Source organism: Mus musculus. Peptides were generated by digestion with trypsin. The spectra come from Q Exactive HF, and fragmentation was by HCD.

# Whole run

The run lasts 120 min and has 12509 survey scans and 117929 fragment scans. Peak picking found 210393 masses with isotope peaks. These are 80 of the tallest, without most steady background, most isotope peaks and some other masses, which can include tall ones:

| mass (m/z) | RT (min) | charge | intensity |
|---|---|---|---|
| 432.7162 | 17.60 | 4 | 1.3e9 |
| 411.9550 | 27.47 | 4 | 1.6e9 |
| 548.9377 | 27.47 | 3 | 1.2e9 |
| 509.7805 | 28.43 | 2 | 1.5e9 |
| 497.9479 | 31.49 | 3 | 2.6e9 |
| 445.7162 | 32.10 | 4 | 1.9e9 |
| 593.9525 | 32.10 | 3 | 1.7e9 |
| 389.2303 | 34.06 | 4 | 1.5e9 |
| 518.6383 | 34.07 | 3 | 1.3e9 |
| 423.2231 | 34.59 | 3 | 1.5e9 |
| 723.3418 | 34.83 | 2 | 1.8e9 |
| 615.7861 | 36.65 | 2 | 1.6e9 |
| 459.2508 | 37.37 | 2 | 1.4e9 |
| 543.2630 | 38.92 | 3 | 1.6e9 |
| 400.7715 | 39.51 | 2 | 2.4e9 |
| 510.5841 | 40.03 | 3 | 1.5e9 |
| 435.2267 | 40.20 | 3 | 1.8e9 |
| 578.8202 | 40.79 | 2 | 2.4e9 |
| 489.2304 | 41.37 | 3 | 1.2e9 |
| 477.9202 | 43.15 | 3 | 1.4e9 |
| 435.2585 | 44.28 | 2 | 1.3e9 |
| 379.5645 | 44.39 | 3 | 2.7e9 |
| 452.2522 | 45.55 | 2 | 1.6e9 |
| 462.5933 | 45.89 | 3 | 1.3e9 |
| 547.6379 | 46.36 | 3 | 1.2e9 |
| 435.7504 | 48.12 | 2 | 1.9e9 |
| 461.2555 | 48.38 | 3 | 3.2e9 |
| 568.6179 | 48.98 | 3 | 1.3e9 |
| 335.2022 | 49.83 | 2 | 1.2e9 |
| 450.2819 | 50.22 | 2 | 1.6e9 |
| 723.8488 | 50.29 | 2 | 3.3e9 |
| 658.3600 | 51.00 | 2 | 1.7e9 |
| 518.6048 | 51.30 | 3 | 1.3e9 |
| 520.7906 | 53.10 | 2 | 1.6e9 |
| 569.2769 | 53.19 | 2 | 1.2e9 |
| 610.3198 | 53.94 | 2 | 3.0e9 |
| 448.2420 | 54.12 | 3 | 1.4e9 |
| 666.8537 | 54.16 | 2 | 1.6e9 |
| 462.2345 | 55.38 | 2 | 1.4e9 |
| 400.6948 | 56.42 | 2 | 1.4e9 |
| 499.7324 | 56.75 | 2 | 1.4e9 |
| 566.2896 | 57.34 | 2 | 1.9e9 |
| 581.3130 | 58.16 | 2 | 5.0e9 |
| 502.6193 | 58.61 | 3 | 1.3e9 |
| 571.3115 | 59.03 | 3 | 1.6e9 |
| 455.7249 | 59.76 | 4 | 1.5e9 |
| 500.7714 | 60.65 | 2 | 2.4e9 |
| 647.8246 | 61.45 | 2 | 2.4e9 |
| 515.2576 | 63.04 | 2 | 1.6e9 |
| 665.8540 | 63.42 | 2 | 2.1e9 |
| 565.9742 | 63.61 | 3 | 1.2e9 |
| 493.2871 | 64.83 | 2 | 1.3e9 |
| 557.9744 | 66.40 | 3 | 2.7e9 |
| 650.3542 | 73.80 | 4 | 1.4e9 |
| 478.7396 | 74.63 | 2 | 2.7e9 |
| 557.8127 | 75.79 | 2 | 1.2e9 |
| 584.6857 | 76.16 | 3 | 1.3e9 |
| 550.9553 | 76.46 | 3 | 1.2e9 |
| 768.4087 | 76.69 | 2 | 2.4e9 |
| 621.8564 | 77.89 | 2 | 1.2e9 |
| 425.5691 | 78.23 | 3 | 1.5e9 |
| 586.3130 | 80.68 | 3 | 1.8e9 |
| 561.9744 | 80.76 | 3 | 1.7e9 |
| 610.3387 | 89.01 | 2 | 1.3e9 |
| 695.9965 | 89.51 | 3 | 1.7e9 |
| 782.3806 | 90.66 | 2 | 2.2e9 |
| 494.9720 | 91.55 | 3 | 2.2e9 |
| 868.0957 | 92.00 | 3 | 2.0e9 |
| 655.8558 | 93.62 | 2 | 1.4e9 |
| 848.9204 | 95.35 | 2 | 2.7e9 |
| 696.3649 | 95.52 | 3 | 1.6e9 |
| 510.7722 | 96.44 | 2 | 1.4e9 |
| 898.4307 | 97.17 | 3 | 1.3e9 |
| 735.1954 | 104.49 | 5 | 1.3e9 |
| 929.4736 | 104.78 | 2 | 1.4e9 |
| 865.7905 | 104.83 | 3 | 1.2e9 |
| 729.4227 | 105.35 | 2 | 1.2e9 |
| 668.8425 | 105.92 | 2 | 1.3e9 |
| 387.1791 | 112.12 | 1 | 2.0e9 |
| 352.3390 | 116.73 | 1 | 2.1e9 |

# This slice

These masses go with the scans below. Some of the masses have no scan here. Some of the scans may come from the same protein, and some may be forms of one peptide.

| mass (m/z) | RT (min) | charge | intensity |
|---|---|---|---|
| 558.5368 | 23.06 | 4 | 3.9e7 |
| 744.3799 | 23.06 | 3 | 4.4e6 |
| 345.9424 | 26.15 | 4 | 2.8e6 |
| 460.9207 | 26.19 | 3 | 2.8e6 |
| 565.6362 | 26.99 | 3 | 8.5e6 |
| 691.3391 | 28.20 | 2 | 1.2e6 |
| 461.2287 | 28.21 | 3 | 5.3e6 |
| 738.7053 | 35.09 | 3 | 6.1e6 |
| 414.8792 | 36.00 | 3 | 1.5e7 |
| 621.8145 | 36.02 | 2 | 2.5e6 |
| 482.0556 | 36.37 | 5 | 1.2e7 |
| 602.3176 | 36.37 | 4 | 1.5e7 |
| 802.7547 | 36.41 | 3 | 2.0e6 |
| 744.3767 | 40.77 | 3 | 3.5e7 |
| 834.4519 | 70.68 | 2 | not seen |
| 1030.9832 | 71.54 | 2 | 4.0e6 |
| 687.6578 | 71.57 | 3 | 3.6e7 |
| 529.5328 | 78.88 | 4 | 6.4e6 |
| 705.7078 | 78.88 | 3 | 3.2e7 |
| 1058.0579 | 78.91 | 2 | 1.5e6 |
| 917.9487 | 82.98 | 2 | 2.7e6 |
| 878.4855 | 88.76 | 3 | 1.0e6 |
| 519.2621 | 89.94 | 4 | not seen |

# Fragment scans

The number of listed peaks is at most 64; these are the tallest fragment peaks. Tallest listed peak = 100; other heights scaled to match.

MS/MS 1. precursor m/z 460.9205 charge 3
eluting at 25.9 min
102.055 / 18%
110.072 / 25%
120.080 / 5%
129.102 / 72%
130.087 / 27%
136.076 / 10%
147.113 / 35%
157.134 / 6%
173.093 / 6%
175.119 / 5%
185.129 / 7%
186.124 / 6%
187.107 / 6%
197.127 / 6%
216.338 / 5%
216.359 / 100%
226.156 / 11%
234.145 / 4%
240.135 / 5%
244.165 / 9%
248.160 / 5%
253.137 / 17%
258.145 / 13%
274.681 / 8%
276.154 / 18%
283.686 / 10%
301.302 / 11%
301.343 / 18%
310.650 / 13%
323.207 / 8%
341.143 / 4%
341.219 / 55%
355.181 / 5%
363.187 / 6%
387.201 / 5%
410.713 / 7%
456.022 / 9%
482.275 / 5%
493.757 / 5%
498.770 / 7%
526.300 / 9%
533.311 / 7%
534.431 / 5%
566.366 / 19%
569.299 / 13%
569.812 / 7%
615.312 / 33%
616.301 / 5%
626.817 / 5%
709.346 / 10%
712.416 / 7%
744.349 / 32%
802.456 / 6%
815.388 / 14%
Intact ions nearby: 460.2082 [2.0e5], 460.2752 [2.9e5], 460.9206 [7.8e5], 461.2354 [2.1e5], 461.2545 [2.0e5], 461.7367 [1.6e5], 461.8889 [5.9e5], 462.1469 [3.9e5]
Peak identities:
* 147.113 = y1+
* 244.165 = y2+
* 341.219 = y3+
* 566.366 = y5+
* 283.686 = y5++
* 387.201 = b3+
* 615.312 = b5+
* 744.349 = b6+
* 815.388 = b7+
* 569.299 = b10++
* 129.102 = y1-H2O+
* 130.087 = y1-NH3+
* 226.156 = y2-H2O+
* 323.207 = y3-H2O+
* 482.275 = b4-H2O+
* 102.055 = a1+
Match: ERTLDEAPKPPK 99%

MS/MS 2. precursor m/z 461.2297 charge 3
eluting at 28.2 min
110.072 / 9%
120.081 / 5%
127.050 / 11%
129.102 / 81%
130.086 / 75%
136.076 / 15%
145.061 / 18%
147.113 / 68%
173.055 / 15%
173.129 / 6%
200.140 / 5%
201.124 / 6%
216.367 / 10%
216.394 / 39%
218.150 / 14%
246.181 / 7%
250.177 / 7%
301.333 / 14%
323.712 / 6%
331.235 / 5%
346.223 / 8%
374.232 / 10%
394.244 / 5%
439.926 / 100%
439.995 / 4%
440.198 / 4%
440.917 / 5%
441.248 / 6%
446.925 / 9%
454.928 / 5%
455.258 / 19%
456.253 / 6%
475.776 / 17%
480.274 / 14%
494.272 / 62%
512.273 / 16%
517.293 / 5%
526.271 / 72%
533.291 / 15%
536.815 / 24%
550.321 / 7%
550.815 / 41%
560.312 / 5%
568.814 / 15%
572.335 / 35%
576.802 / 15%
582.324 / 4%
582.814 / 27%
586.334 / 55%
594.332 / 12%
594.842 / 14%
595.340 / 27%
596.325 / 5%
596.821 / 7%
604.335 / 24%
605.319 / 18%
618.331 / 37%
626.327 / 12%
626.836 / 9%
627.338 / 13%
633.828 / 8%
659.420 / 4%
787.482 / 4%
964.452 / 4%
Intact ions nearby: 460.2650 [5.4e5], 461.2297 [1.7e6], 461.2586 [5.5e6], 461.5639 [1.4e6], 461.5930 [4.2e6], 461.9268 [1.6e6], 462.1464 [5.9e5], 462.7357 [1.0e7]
Peak identities:
* 147.113 = y1+
* 246.181 = y2+
* 659.420 = y6+
* 787.482 = y7+
* 394.244 = y7++
* 475.776 = y8++
* 533.291 = y9++
* 576.802 = y10++
* 605.319 = y11++
* 633.828 = y12++
* 173.055 = b2+
* 129.102 = y1-H2O+
* 130.086 = y1-NH3+
* 145.061 = a2+
* 136.076 = imm. Y
Match: DGGSDYQSRGLVK 99%

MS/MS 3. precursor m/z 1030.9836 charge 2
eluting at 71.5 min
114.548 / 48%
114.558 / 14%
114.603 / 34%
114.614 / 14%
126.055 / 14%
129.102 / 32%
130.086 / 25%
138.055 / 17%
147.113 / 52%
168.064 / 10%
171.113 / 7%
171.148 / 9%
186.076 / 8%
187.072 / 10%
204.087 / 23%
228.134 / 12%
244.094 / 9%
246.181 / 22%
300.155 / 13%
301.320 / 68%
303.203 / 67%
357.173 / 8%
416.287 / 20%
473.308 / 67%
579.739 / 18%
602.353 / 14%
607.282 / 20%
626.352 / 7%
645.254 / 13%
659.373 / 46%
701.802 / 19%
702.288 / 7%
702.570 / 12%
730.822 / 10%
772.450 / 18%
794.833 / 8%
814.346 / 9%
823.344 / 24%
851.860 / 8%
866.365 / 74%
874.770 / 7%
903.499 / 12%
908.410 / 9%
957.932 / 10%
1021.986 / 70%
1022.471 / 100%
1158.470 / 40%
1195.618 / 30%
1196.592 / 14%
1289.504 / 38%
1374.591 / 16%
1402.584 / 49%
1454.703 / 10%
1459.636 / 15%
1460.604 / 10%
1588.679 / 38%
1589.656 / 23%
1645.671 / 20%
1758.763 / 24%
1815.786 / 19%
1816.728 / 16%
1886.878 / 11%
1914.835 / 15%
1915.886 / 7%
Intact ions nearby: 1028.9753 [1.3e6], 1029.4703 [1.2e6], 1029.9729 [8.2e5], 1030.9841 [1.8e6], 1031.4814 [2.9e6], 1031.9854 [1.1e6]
Peak identities:
* 147.113 = y1+
* 246.181 = y2+
* 303.203 = y3+
* 416.287 = y4+
* 473.308 = y5+
* 602.353 = y6+
* 659.373 = y7+
* 772.450 = y8+
* 903.499 = y9+
* 607.282 = b5+
* 866.365 = b8+
* 1158.470 = b10+
* 579.739 = b10++
* 1289.504 = b11+
* 645.254 = b11++
* 1402.584 = b12+
* 701.802 = b12++
* 794.833 = b14++
* 1645.671 = b15+
* 823.344 = b15++
* 1758.763 = b16+
* 1815.786 = b17+
* 957.932 = b18++
* 129.102 = y1-H2O+
* 130.086 = y1-NH3+
* 814.346 = b15-H2O++
* 1374.591 = a12+
* 1021.986 = precursor-H2O++
* 1022.471 = precursor-NH3++
* 171.113 = LG internal
* 187.072 = GE internal
* 228.134 = GLG internal
* 244.094 = GEG internal
* 300.155 = LGE internal
Match: RTGYESGDYEMLGEGLGVK 99%

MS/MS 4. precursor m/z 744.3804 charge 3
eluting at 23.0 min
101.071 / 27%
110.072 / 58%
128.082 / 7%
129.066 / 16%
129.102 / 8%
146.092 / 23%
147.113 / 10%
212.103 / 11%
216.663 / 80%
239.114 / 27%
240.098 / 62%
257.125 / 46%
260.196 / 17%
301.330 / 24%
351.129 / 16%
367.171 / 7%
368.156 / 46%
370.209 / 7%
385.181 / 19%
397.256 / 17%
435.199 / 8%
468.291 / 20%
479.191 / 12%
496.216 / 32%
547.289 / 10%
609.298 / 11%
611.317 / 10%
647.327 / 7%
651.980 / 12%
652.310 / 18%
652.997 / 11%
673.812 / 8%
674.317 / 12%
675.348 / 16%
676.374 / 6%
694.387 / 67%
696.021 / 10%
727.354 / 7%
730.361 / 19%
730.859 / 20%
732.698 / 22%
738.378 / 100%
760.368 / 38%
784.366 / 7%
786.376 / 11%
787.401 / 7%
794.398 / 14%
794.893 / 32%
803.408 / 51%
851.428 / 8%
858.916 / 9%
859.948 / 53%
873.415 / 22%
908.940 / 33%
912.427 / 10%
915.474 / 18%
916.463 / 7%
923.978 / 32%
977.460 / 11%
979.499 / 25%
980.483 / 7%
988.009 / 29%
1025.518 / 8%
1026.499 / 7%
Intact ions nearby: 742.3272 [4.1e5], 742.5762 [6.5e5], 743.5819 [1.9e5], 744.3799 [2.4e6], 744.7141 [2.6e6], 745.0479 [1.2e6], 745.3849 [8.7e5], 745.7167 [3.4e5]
Peak identities:
* 147.113 = y1+
* 260.196 = y2+
* 397.256 = y3+
* 468.291 = y4+
* 694.387 = y6+
* 547.289 = y9++
* 611.317 = y10++
* 675.348 = y11++
* 803.408 = y13++
* 859.948 = y14++
* 923.978 = y15++
* 988.009 = y16++
* 257.125 = b2+
* 385.181 = b3+
* 129.102 = y1-H2O+
* 676.374 = y6-H2O+
* 730.859 = y12-NH3++
* 794.398 = y13-H2O++
* 794.893 = y13-NH3++
* 851.428 = y14-NH3++
* 915.474 = y15-NH3++
* 979.499 = y16-NH3++
* 239.114 = b2-H2O+
* 240.098 = b2-NH3+
* 367.171 = b3-H2O+
* 368.156 = b3-NH3+
* 496.216 = b4-NH3+
* 609.298 = b5-NH3+
* 760.368 = b12-H2O++
* 873.415 = b14-H2O++
* 908.940 = b15-H2O++
* 977.460 = b16-H2O++
* 101.071 = a1+
* 738.378 = precursor-H2O+++
* 370.209 = QQL internal
* 435.199 = PEAH internal
* 110.072 = imm. H
Match: QQQQLQQQQQRDPEAHIK 99%

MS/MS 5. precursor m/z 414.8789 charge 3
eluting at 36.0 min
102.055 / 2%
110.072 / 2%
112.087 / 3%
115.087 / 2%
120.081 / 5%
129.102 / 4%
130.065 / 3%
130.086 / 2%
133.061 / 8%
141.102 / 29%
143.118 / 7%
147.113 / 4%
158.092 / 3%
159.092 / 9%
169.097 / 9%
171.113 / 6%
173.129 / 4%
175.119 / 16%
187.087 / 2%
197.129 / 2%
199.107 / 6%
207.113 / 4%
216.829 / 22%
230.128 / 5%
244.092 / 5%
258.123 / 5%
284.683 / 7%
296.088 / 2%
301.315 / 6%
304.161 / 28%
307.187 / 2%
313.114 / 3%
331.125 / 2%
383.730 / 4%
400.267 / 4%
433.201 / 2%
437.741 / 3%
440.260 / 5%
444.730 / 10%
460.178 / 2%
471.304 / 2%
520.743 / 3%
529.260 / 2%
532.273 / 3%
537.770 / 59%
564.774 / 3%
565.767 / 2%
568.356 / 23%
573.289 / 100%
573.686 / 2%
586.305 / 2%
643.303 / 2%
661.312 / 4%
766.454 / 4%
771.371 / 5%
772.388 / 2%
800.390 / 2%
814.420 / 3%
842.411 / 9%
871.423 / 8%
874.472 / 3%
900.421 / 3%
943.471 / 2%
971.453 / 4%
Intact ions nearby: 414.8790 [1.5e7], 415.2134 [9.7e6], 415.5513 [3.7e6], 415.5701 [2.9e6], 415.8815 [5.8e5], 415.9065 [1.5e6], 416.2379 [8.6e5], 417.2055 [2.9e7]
Peak identities:
* 175.119 = y1+
* 304.161 = y2+
* 433.201 = y3+
* 532.273 = y4+
* 661.312 = y5+
* 444.730 = y7++
* 537.770 = y8++
* 573.289 = y9++
* 169.097 = b2+
* 158.092 = y1-NH3+
* 258.123 = y4-NH3++
* 643.303 = y5-H2O+
* 800.390 = y6-NH3+
* 871.423 = y7-NH3+
* 529.260 = y8-NH3++
* 564.774 = y9-NH3++
* 141.102 = a2+
* 102.055 = imm. E
* 112.087 = imm. R-NH3
* 159.092 = imm. W
Match: PAWAREVEER 99%

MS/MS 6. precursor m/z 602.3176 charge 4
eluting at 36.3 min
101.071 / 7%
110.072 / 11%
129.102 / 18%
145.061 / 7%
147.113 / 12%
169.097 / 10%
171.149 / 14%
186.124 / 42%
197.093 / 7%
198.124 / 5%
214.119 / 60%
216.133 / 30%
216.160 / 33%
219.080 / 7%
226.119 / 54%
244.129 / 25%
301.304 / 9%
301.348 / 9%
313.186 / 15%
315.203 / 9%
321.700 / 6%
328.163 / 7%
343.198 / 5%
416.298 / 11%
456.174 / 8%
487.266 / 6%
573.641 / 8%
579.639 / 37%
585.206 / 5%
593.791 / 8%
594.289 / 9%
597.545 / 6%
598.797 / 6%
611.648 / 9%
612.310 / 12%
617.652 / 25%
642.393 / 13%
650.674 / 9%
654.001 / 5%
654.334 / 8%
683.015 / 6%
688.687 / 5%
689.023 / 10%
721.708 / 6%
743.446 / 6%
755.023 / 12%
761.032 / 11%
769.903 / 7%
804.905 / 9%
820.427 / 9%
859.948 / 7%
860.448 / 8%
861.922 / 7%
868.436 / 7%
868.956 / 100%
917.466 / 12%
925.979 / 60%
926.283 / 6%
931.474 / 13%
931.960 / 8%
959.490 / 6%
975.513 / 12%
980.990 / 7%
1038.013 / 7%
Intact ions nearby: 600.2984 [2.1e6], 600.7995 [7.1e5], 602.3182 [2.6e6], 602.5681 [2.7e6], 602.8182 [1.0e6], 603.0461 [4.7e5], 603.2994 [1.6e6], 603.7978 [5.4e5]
Peak identities:
* 147.113 = y1+
* 416.298 = y3+
* 642.393 = y5+
* 321.700 = y5++
* 743.446 = y6+
* 769.903 = y13++
* 820.427 = y14++
* 868.956 = y15++
* 579.639 = y15+++
* 925.979 = y16++
* 617.652 = y16+++
* 975.513 = y17++
* 650.674 = y17+++
* 688.687 = y18+++
* 721.708 = y19+++
* 145.061 = b2+
* 244.129 = b3+
* 343.198 = b4+
* 129.102 = y1-H2O+
* 313.186 = y5-NH3++
* 859.948 = y15-H2O++
* 860.448 = y15-NH3++
* 917.466 = y16-NH3++
* 226.119 = b3-H2O+
* 216.133 = a3+
* 315.203 = a4+
* 186.124 = VN-CO internal
* 214.119 = VN internal
* 328.163 = NVN internal
* 110.072 = imm. H
* 689.023 = y18+++ isotope
Match: GSVVNVNPTNTRAHSETPEIRK 99%

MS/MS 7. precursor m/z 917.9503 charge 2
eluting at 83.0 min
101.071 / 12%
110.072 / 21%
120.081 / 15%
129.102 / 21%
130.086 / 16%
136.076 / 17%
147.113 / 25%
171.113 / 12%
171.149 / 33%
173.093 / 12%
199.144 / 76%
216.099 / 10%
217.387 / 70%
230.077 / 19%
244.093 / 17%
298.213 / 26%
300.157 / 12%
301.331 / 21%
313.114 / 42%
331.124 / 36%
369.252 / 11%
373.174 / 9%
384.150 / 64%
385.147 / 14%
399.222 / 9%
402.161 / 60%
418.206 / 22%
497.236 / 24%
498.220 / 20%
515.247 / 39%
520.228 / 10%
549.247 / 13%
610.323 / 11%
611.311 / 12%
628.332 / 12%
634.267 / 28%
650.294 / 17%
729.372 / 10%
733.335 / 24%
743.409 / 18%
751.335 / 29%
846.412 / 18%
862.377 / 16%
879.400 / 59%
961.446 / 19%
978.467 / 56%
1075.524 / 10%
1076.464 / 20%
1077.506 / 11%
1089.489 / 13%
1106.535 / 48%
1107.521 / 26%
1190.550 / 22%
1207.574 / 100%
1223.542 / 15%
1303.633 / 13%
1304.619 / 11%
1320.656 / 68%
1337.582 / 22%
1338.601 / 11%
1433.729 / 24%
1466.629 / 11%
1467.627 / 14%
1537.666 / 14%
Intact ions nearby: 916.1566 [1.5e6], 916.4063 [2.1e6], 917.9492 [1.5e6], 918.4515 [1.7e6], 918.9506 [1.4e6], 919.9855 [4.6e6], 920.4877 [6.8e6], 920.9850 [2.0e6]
Peak identities:
* 418.206 = y3+
* 549.247 = y4+
* 650.294 = y5+
* 751.335 = y6+
* 879.400 = y7+
* 978.467 = y8+
* 1106.535 = y9+
* 1207.574 = y10+
* 1320.656 = y11+
* 1433.729 = y12+
* 230.077 = b2+
* 331.124 = b3+
* 402.161 = b4+
* 515.247 = b5+
* 628.332 = b6+
* 729.372 = b7+
* 244.093 = y2-H2O+
* 733.335 = y6-H2O+
* 862.377 = y7-NH3+
* 961.446 = y8-NH3+
* 1089.489 = y9-NH3+
* 1190.550 = y10-NH3+
* 1303.633 = y11-NH3+
* 313.114 = b3-H2O+
* 384.150 = b4-H2O+
* 497.236 = b5-H2O+
* 498.220 = b5-NH3+
* 610.323 = b6-H2O+
* 611.311 = b6-NH3+
* 173.093 = TA internal
* 216.099 = NT internal
* 298.213 = ALL internal
* 101.071 = imm. Q
Match: DNTALLTQVQTTMREN 99%

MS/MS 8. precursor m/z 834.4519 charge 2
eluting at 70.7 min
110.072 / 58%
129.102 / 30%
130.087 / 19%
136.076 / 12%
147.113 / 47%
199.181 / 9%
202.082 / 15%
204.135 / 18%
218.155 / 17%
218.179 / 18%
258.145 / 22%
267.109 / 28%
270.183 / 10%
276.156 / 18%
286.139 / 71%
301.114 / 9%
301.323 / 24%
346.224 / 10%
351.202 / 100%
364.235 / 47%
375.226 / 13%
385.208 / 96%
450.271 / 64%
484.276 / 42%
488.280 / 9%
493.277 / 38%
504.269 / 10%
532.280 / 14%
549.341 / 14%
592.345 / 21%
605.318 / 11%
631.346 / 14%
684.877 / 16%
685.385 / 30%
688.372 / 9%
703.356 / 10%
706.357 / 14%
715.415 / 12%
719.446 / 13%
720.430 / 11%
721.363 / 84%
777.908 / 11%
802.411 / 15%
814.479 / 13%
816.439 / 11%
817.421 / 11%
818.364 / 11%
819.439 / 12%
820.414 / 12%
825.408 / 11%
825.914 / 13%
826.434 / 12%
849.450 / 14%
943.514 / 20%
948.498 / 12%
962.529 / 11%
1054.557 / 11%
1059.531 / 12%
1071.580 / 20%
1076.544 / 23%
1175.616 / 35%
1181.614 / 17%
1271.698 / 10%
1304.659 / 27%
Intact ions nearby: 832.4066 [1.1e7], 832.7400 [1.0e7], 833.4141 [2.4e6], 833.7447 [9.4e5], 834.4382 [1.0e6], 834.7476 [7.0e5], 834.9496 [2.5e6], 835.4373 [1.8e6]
Peak identities:
* 147.113 = y1+
* 276.156 = y2+
* 375.226 = y3+
* 504.269 = y4+
* 605.318 = y5+
* 706.357 = y6+
* 819.439 = y7+
* 948.498 = y8+
* 1076.544 = y9+
* 1175.616 = y10+
* 1304.659 = y11+
* 721.363 = y12++
* 777.908 = y13++
* 364.235 = b3+
* 493.277 = b4+
* 592.345 = b5+
* 849.450 = b7+
* 962.529 = b8+
* 129.102 = y1-H2O+
* 130.087 = y1-NH3+
* 258.145 = y2-H2O+
* 802.411 = y7-NH3+
* 1059.531 = y9-NH3+
* 346.224 = b3-H2O+
* 199.181 = a2+
* 267.109 = HE internal
* 110.072 = imm. H
Match: LLHEVQELTTEVEK 90%

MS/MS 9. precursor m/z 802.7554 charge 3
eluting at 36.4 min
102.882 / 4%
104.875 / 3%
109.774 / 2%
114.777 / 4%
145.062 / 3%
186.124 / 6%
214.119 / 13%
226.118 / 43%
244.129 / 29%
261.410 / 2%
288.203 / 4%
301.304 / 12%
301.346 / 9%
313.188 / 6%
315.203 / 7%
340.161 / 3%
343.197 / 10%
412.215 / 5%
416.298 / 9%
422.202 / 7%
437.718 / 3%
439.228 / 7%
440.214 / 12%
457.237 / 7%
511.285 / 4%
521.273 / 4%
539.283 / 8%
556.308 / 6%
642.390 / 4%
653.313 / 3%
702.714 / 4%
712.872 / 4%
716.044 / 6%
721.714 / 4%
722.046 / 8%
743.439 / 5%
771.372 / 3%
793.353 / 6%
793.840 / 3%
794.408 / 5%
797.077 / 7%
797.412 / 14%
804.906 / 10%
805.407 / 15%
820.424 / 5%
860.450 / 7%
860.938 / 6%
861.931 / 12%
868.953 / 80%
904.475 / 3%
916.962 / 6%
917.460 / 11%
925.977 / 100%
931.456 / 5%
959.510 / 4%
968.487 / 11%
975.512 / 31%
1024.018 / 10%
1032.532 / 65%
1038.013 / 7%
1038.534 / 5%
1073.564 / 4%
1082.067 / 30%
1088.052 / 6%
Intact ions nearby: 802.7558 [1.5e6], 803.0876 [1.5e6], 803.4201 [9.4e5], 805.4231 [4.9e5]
The same neutral mass as scan 6, at another charge and at about the same time. Recurring here: that scan's y3+, y5+, y6+, y14++, y15++, y16++, y17++ and y19+++.
Peak identities:
* 416.298 = y3+
* 642.390 = y5+
* 743.439 = y6+
* 959.510 = y8+
* 712.872 = y12++
* 820.424 = y14++
* 868.953 = y15++
* 925.977 = y16++
* 975.512 = y17++
* 1032.532 = y18++
* 1082.067 = y19++
* 721.714 = y19+++
* 145.062 = b2+
* 244.129 = b3+
* 343.197 = b4+
* 457.237 = b5+
* 556.308 = b6+
* 931.456 = b18++
* 313.188 = y5-NH3++
* 860.450 = y15-NH3++
* 916.962 = y16-H2O++
* 917.460 = y16-NH3++
* 1024.018 = y18-NH3++
* 1073.564 = y19-NH3++
* 226.118 = b3-H2O+
* 439.228 = b5-H2O+
* 440.214 = b5-NH3+
* 539.283 = b6-NH3+
* 315.203 = a4+
* 797.077 = precursor-NH3+++
* 186.124 = VN-CO internal
* 214.119 = VN internal
* 722.046 = y19+++ isotope
* 797.412 = precursor-NH3+++ isotope
Match: GSVVNVNPTNTRAHSETPEIRK 99%

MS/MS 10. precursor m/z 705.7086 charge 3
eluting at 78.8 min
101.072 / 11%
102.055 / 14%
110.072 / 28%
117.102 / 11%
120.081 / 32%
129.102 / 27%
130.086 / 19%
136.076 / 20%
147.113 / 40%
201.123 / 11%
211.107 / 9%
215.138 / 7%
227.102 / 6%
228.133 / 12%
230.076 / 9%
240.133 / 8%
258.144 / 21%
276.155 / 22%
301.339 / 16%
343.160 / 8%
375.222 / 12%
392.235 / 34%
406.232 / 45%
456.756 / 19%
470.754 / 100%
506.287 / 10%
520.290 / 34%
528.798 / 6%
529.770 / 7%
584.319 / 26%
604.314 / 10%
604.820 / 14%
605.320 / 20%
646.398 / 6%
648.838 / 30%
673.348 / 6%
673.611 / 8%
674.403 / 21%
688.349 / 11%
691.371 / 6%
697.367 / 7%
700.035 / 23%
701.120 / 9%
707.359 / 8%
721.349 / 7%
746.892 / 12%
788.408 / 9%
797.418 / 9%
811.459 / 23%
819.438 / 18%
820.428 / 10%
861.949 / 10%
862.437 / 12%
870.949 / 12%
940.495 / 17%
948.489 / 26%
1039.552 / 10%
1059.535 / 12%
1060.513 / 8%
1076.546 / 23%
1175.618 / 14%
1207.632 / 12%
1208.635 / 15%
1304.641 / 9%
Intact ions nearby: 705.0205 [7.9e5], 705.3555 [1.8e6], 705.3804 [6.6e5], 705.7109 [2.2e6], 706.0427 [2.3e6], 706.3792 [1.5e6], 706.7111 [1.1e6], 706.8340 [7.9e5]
Compared with scan 8, the neutral mass is about 447.21 Da heavier. The peaks in common include that scan's y3+, y5+, y7+, y8+, y9+, y10+, y11+ and y12++. Shifted by that mass: scan 8's b3+ to 811.459 (b6+ here), b4+ to 940.495 (b7+ here), b5+ to 1039.552 (b8+ here).
Peak identities:
* 147.113 = y1+
* 276.155 = y2+
* 375.222 = y3+
* 605.320 = y5+
* 819.438 = y7+
* 948.489 = y8+
* 1076.546 = y9+
* 1175.618 = y10+
* 1304.641 = y11+
* 721.349 = y12++
* 674.403 = b5+
* 811.459 = b6+
* 406.232 = b6++
* 940.495 = b7+
* 470.754 = b7++
* 1039.552 = b8+
* 520.290 = b8++
* 584.319 = b9++
* 648.838 = b10++
* 870.949 = b14++
* 129.102 = y1-H2O+
* 130.086 = y1-NH3+
* 258.144 = y2-H2O+
* 688.349 = y6-H2O+
* 1059.535 = y9-NH3+
* 529.770 = y9-H2O++
* 746.892 = b12-H2O++
* 797.418 = b13-H2O++
* 861.949 = b14-H2O++
* 862.437 = b14-NH3++
* 700.035 = precursor-NH3+++
* 215.138 = LT internal
* 228.133 = VQ internal
* 101.072 = imm. Q
* 102.055 = imm. E
* 110.072 = imm. H
* 136.076 = imm. Y
Match: YQRLLHEVQELTTEVEK 99%

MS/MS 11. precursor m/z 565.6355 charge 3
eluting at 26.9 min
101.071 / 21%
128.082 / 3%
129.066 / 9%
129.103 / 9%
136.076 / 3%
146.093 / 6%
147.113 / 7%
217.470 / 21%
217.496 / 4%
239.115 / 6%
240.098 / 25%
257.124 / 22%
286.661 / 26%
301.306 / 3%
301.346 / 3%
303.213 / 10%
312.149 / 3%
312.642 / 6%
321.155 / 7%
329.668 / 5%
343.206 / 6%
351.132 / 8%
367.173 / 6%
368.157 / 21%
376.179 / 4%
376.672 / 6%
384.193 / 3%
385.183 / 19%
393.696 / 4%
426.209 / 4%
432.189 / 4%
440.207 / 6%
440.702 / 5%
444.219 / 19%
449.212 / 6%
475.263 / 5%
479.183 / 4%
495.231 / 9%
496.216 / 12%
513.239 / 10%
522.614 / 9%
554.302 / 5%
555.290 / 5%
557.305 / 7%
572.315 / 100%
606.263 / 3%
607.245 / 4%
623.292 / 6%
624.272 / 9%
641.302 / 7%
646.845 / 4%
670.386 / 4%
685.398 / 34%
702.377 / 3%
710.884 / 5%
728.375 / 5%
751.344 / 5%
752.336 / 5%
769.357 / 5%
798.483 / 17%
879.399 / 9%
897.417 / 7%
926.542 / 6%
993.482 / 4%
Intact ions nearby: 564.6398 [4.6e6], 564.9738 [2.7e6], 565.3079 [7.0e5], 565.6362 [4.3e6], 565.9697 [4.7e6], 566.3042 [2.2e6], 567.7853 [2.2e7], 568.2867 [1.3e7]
Peak identities:
* 147.113 = y1+
* 303.213 = y2+
* 475.263 = y4+
* 572.315 = y5+
* 286.661 = y5++
* 685.398 = y6+
* 343.206 = y6++
* 798.483 = y7+
* 926.542 = y8+
* 257.124 = b2+
* 385.183 = b3+
* 513.239 = b4+
* 641.302 = b5+
* 769.357 = b6+
* 897.417 = b7+
* 129.103 = y1-H2O+
* 554.302 = y5-H2O+
* 555.290 = y5-NH3+
* 710.884 = y12-H2O++
* 239.115 = b2-H2O+
* 240.098 = b2-NH3+
* 367.173 = b3-H2O+
* 368.157 = b3-NH3+
* 495.231 = b4-H2O+
* 496.216 = b4-NH3+
* 623.292 = b5-H2O+
* 624.272 = b5-NH3+
* 751.344 = b6-H2O+
* 752.336 = b6-NH3+
* 879.399 = b7-H2O+
* 993.482 = b8-NH3+
* 101.071 = a1+
* 426.209 = PGDR internal
Match: QQQQQQQILPGDRK 99%

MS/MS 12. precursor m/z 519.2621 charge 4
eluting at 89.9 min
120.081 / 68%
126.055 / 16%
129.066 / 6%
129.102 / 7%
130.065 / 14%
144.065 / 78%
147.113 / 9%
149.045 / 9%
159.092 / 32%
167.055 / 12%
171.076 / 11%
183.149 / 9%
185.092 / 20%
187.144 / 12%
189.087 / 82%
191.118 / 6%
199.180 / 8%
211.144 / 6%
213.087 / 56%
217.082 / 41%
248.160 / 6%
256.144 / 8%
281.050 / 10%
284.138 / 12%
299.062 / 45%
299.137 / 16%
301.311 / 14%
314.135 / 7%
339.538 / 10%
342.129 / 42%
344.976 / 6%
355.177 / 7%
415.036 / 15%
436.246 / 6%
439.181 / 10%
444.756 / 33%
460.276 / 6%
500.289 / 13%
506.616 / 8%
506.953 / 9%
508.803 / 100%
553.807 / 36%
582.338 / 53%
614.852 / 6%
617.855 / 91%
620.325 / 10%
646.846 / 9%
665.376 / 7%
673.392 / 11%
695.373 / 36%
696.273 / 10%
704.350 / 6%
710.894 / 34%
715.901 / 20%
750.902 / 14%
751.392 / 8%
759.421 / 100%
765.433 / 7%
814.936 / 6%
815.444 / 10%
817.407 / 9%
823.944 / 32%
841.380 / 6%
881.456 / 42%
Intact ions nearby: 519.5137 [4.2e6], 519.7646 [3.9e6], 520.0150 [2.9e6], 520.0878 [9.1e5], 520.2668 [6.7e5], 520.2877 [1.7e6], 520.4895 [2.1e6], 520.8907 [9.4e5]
Peak identities: none
Match: not identified

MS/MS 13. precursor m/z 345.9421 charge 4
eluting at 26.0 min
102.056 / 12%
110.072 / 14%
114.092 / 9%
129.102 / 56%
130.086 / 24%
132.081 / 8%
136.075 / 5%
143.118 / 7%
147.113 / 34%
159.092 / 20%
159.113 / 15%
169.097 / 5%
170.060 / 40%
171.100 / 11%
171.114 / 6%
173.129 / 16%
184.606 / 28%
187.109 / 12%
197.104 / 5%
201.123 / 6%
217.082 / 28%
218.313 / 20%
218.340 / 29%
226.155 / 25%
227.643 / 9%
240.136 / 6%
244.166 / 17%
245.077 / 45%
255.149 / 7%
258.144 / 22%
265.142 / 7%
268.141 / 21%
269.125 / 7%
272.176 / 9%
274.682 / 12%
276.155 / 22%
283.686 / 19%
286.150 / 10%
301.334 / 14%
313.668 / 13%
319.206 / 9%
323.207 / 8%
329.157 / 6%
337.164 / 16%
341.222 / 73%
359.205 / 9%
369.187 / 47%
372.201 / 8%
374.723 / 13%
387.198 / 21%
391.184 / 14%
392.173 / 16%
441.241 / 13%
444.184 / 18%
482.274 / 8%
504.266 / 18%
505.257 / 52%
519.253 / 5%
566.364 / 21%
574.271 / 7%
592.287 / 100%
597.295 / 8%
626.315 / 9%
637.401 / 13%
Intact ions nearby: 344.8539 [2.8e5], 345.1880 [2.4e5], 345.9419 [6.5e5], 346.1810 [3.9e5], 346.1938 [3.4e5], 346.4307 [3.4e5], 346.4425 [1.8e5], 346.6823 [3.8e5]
The same neutral mass as scan 1, in a different charge state and at about the same time. Shared peaks include scan 1's b3+, y1+, y2+, y3+, y5+ and y5++.
Peak identities:
* 147.113 = y1+
* 244.166 = y2+
* 341.222 = y3+
* 171.114 = y3++
* 566.364 = y5+
* 283.686 = y5++
* 637.401 = y6+
* 319.206 = y6++
* 441.241 = y8++
* 286.150 = b2+
* 387.198 = b3+
* 129.102 = y1-H2O+
* 130.086 = y1-NH3+
* 226.155 = y2-H2O+
* 323.207 = y3-H2O+
* 374.723 = y7-H2O++
* 268.141 = b2-H2O+
* 269.125 = b2-NH3+
* 369.187 = b3-H2O+
* 482.274 = b4-H2O+
* 597.295 = b5-H2O+
* 102.056 = a1+
* 359.205 = a3+
Match: ERTLDEAPKPPK 99%

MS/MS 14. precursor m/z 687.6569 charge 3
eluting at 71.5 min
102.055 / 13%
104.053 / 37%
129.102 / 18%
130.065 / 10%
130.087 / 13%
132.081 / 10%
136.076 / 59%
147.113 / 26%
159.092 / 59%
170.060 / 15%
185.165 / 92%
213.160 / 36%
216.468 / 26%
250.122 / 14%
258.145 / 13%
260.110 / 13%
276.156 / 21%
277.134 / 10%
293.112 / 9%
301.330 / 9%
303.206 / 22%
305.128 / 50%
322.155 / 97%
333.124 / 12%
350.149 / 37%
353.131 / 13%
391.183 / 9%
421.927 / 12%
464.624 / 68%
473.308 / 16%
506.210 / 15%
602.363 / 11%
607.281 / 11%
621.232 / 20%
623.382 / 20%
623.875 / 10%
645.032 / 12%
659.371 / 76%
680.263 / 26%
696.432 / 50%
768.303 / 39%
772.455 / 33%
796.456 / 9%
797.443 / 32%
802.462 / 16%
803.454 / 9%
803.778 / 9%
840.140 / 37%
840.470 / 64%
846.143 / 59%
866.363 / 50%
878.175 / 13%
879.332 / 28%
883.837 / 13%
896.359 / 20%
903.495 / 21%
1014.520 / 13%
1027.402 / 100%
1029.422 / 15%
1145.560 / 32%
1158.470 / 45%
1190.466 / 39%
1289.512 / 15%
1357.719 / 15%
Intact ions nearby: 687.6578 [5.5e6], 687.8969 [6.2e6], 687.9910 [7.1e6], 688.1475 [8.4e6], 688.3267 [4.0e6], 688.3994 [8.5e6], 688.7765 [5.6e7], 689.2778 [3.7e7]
Same neutral mass as scan 3, at another charge and at about the same time. The peaks in common include that scan's b10+, b11+, y1+, y3+, y5+, y7+, y8+ and y9+.
Peak identities:
* 147.113 = y1+
* 303.206 = y3+
* 473.308 = y5+
* 659.371 = y7+
* 772.455 = y8+
* 903.495 = y9+
* 607.281 = b5+
* 866.363 = b8+
* 1029.422 = b9+
* 1158.470 = b10+
* 1289.512 = b11+
* 129.102 = y1-H2O+
* 130.087 = y1-NH3+
* 1014.520 = y10-H2O+
* 506.210 = b9-H2O++
* 102.055 = imm. E
* 104.053 = imm. M
* 136.076 = imm. Y
Match: RTGYESGDYEMLGEGLGVK 99%

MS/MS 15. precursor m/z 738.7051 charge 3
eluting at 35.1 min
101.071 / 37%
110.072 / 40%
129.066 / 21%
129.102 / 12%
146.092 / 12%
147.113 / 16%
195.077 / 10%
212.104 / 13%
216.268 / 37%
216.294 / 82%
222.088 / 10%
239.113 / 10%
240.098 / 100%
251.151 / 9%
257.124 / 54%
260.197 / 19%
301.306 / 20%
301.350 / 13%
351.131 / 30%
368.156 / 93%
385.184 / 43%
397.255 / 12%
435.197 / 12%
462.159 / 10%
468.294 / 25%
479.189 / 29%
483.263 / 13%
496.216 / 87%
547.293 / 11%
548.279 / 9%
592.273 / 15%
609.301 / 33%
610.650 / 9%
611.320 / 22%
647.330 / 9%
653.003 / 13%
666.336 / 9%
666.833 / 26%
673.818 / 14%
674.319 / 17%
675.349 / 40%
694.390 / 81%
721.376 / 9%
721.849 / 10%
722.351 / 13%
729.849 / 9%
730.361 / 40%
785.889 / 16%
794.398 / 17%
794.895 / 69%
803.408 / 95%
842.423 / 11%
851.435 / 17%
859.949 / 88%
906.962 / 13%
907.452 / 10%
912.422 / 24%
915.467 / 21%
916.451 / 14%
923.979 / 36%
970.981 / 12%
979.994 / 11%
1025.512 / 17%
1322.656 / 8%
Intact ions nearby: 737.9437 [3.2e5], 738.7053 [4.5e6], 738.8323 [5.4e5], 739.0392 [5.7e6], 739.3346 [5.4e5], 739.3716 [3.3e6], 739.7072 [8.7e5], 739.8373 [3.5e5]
Against scan 4, the neutral mass is about 17.03 Da lighter. Recurring here: scan 4's y4+, y6+, y9++, y10++, y11++, y13++, y14++ and y15++. Shifted by that mass: that scan's b2+ to 240.098, b3+ to 368.156.
Peak identities:
* 147.113 = y1+
* 260.197 = y2+
* 397.255 = y3+
* 468.294 = y4+
* 694.390 = y6+
* 483.263 = y8++
* 547.293 = y9++
* 611.320 = y10++
* 675.349 = y11++
* 803.408 = y13++
* 859.949 = y14++
* 923.979 = y15++
* 240.098 = b2+
* 368.156 = b3+
* 496.216 = b4+
* 609.301 = b5+
* 129.102 = y1-H2O+
* 666.833 = y11-NH3++
* 794.398 = y13-H2O++
* 794.895 = y13-NH3++
* 851.435 = y14-NH3++
* 915.467 = y15-NH3++
* 222.088 = b2-H2O+
* 351.131 = b3-NH3+
* 479.189 = b4-NH3+
* 592.273 = b5-NH3+
* 212.104 = a2+
* 251.151 = HI internal
* 257.124 = QQ internal
* 385.184 = QQQ internal
* 435.197 = PEAH internal
* 101.071 = imm. Q
* 110.072 = imm. H
Match: [-17.0265]-QQQQLQQQQQRDPEAHIK 99%

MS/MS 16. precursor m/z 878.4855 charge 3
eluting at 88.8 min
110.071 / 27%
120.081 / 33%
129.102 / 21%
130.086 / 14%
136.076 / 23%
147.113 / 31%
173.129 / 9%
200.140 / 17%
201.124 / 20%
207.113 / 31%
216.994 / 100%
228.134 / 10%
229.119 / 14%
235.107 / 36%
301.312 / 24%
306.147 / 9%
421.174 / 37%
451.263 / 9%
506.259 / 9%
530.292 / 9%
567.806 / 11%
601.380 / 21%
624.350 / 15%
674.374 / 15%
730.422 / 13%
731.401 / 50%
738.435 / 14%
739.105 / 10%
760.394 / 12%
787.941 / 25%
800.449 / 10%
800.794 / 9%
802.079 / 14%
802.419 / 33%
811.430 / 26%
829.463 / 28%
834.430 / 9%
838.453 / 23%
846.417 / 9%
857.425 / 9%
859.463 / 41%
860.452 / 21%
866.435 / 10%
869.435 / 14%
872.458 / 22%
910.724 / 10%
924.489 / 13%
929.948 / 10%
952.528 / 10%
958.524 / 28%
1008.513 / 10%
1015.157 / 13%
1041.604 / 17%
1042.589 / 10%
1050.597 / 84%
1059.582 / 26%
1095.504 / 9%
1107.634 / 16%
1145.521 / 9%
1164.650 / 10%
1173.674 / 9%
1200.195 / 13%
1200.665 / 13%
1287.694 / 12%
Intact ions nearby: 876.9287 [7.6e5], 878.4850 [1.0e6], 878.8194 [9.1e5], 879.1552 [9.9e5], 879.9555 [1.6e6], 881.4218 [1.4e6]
Peak identities:
* 147.113 = y1+
* 601.380 = y5+
* 730.422 = y6+
* 859.463 = y7+
* 958.524 = y8+
* 1059.582 = y9+
* 530.292 = y9++
* 1287.694 = y11+
* 1050.597 = y18++
* 1164.650 = y20++
* 1200.195 = y21++
* 800.449 = y21+++
* 235.107 = b2+
* 306.147 = b3+
* 421.174 = b4+
* 567.806 = b10++
* 624.350 = b11++
* 731.401 = b13++
* 787.941 = b14++
* 838.453 = b15++
* 952.528 = b17++
* 129.102 = y1-H2O+
* 130.086 = y1-NH3+
* 200.140 = y3-NH3++
* 1041.604 = y18-H2O++
* 829.463 = b15-H2O++
* 1008.513 = b18-NH3++
* 207.113 = a2+
* 173.129 = TV-CO internal
* 201.124 = TV internal
* 229.119 = DL internal
* 110.071 = imm. H
* 120.081 = imm. F
Match: SFADLPHRPLLVDLTVEEGQRLK 99%

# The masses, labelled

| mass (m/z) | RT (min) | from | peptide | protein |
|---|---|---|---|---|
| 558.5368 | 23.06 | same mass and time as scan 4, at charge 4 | QQQQLQQQQQRDPEAHIK | Mink1 |
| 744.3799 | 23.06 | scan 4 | QQQQLQQQQQRDPEAHIK | Mink1 |
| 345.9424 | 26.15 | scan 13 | ERTLDEAPKPPK | Mink1 |
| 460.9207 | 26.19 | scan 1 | ERTLDEAPKPPK | Mink1 |
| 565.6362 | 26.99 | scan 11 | QQQQQQQILPGDRK | Mink1 |
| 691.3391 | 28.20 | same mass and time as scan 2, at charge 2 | DGGSDYQSRGLVK | Mink1 |
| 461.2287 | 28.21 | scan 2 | DGGSDYQSRGLVK | Mink1 |
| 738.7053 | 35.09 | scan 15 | [-17.0265]-QQQQLQQQQQRDPEAHIK | Mink1 |
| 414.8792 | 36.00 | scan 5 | PAWAREVEER | Mink1 |
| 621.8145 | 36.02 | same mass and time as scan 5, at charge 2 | PAWAREVEER | Mink1 |
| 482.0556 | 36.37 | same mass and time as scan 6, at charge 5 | GSVVNVNPTNTRAHSETPEIRK | Mink1 |
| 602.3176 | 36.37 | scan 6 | GSVVNVNPTNTRAHSETPEIRK | Mink1 |
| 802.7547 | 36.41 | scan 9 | GSVVNVNPTNTRAHSETPEIRK | Mink1 |
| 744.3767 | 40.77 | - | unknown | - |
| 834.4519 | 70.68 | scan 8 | LLHEVQELTTEVEK | Dctn2 |
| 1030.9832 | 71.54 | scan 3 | RTGYESGDYEMLGEGLGVK | Dctn2 |
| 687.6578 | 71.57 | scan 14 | RTGYESGDYEMLGEGLGVK | Dctn2 |
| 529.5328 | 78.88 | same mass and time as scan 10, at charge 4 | YQRLLHEVQELTTEVEK | Dctn2 |
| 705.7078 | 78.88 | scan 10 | YQRLLHEVQELTTEVEK | Dctn2 |
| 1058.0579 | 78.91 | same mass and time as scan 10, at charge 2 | YQRLLHEVQELTTEVEK | Dctn2 |
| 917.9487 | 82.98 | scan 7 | DNTALLTQVQTTMREN | Dctn2 |
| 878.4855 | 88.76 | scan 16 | SFADLPHRPLLVDLTVEEGQRLK | Mink1 |
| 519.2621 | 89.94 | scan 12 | unknown | - |

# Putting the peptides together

- Scans 1, 2, 4, 5, 6, 9, 11, 13, 15 and 16: 7 peptides of Misshapen-like kinase 1 (Mink1, Q9JM52). These scans cover residues 371-388, 491-504, 519-528, 783-794, 908-920, 968-989 and 1132-1154 of its 1308 residues.
- Scans 3, 7, 8, 10 and 14: 4 peptides of Dynactin subunit 2 (Dctn2, Q99KJ8). These scans cover residues 78-96, 103-119 and 367-382 of its 402 residues.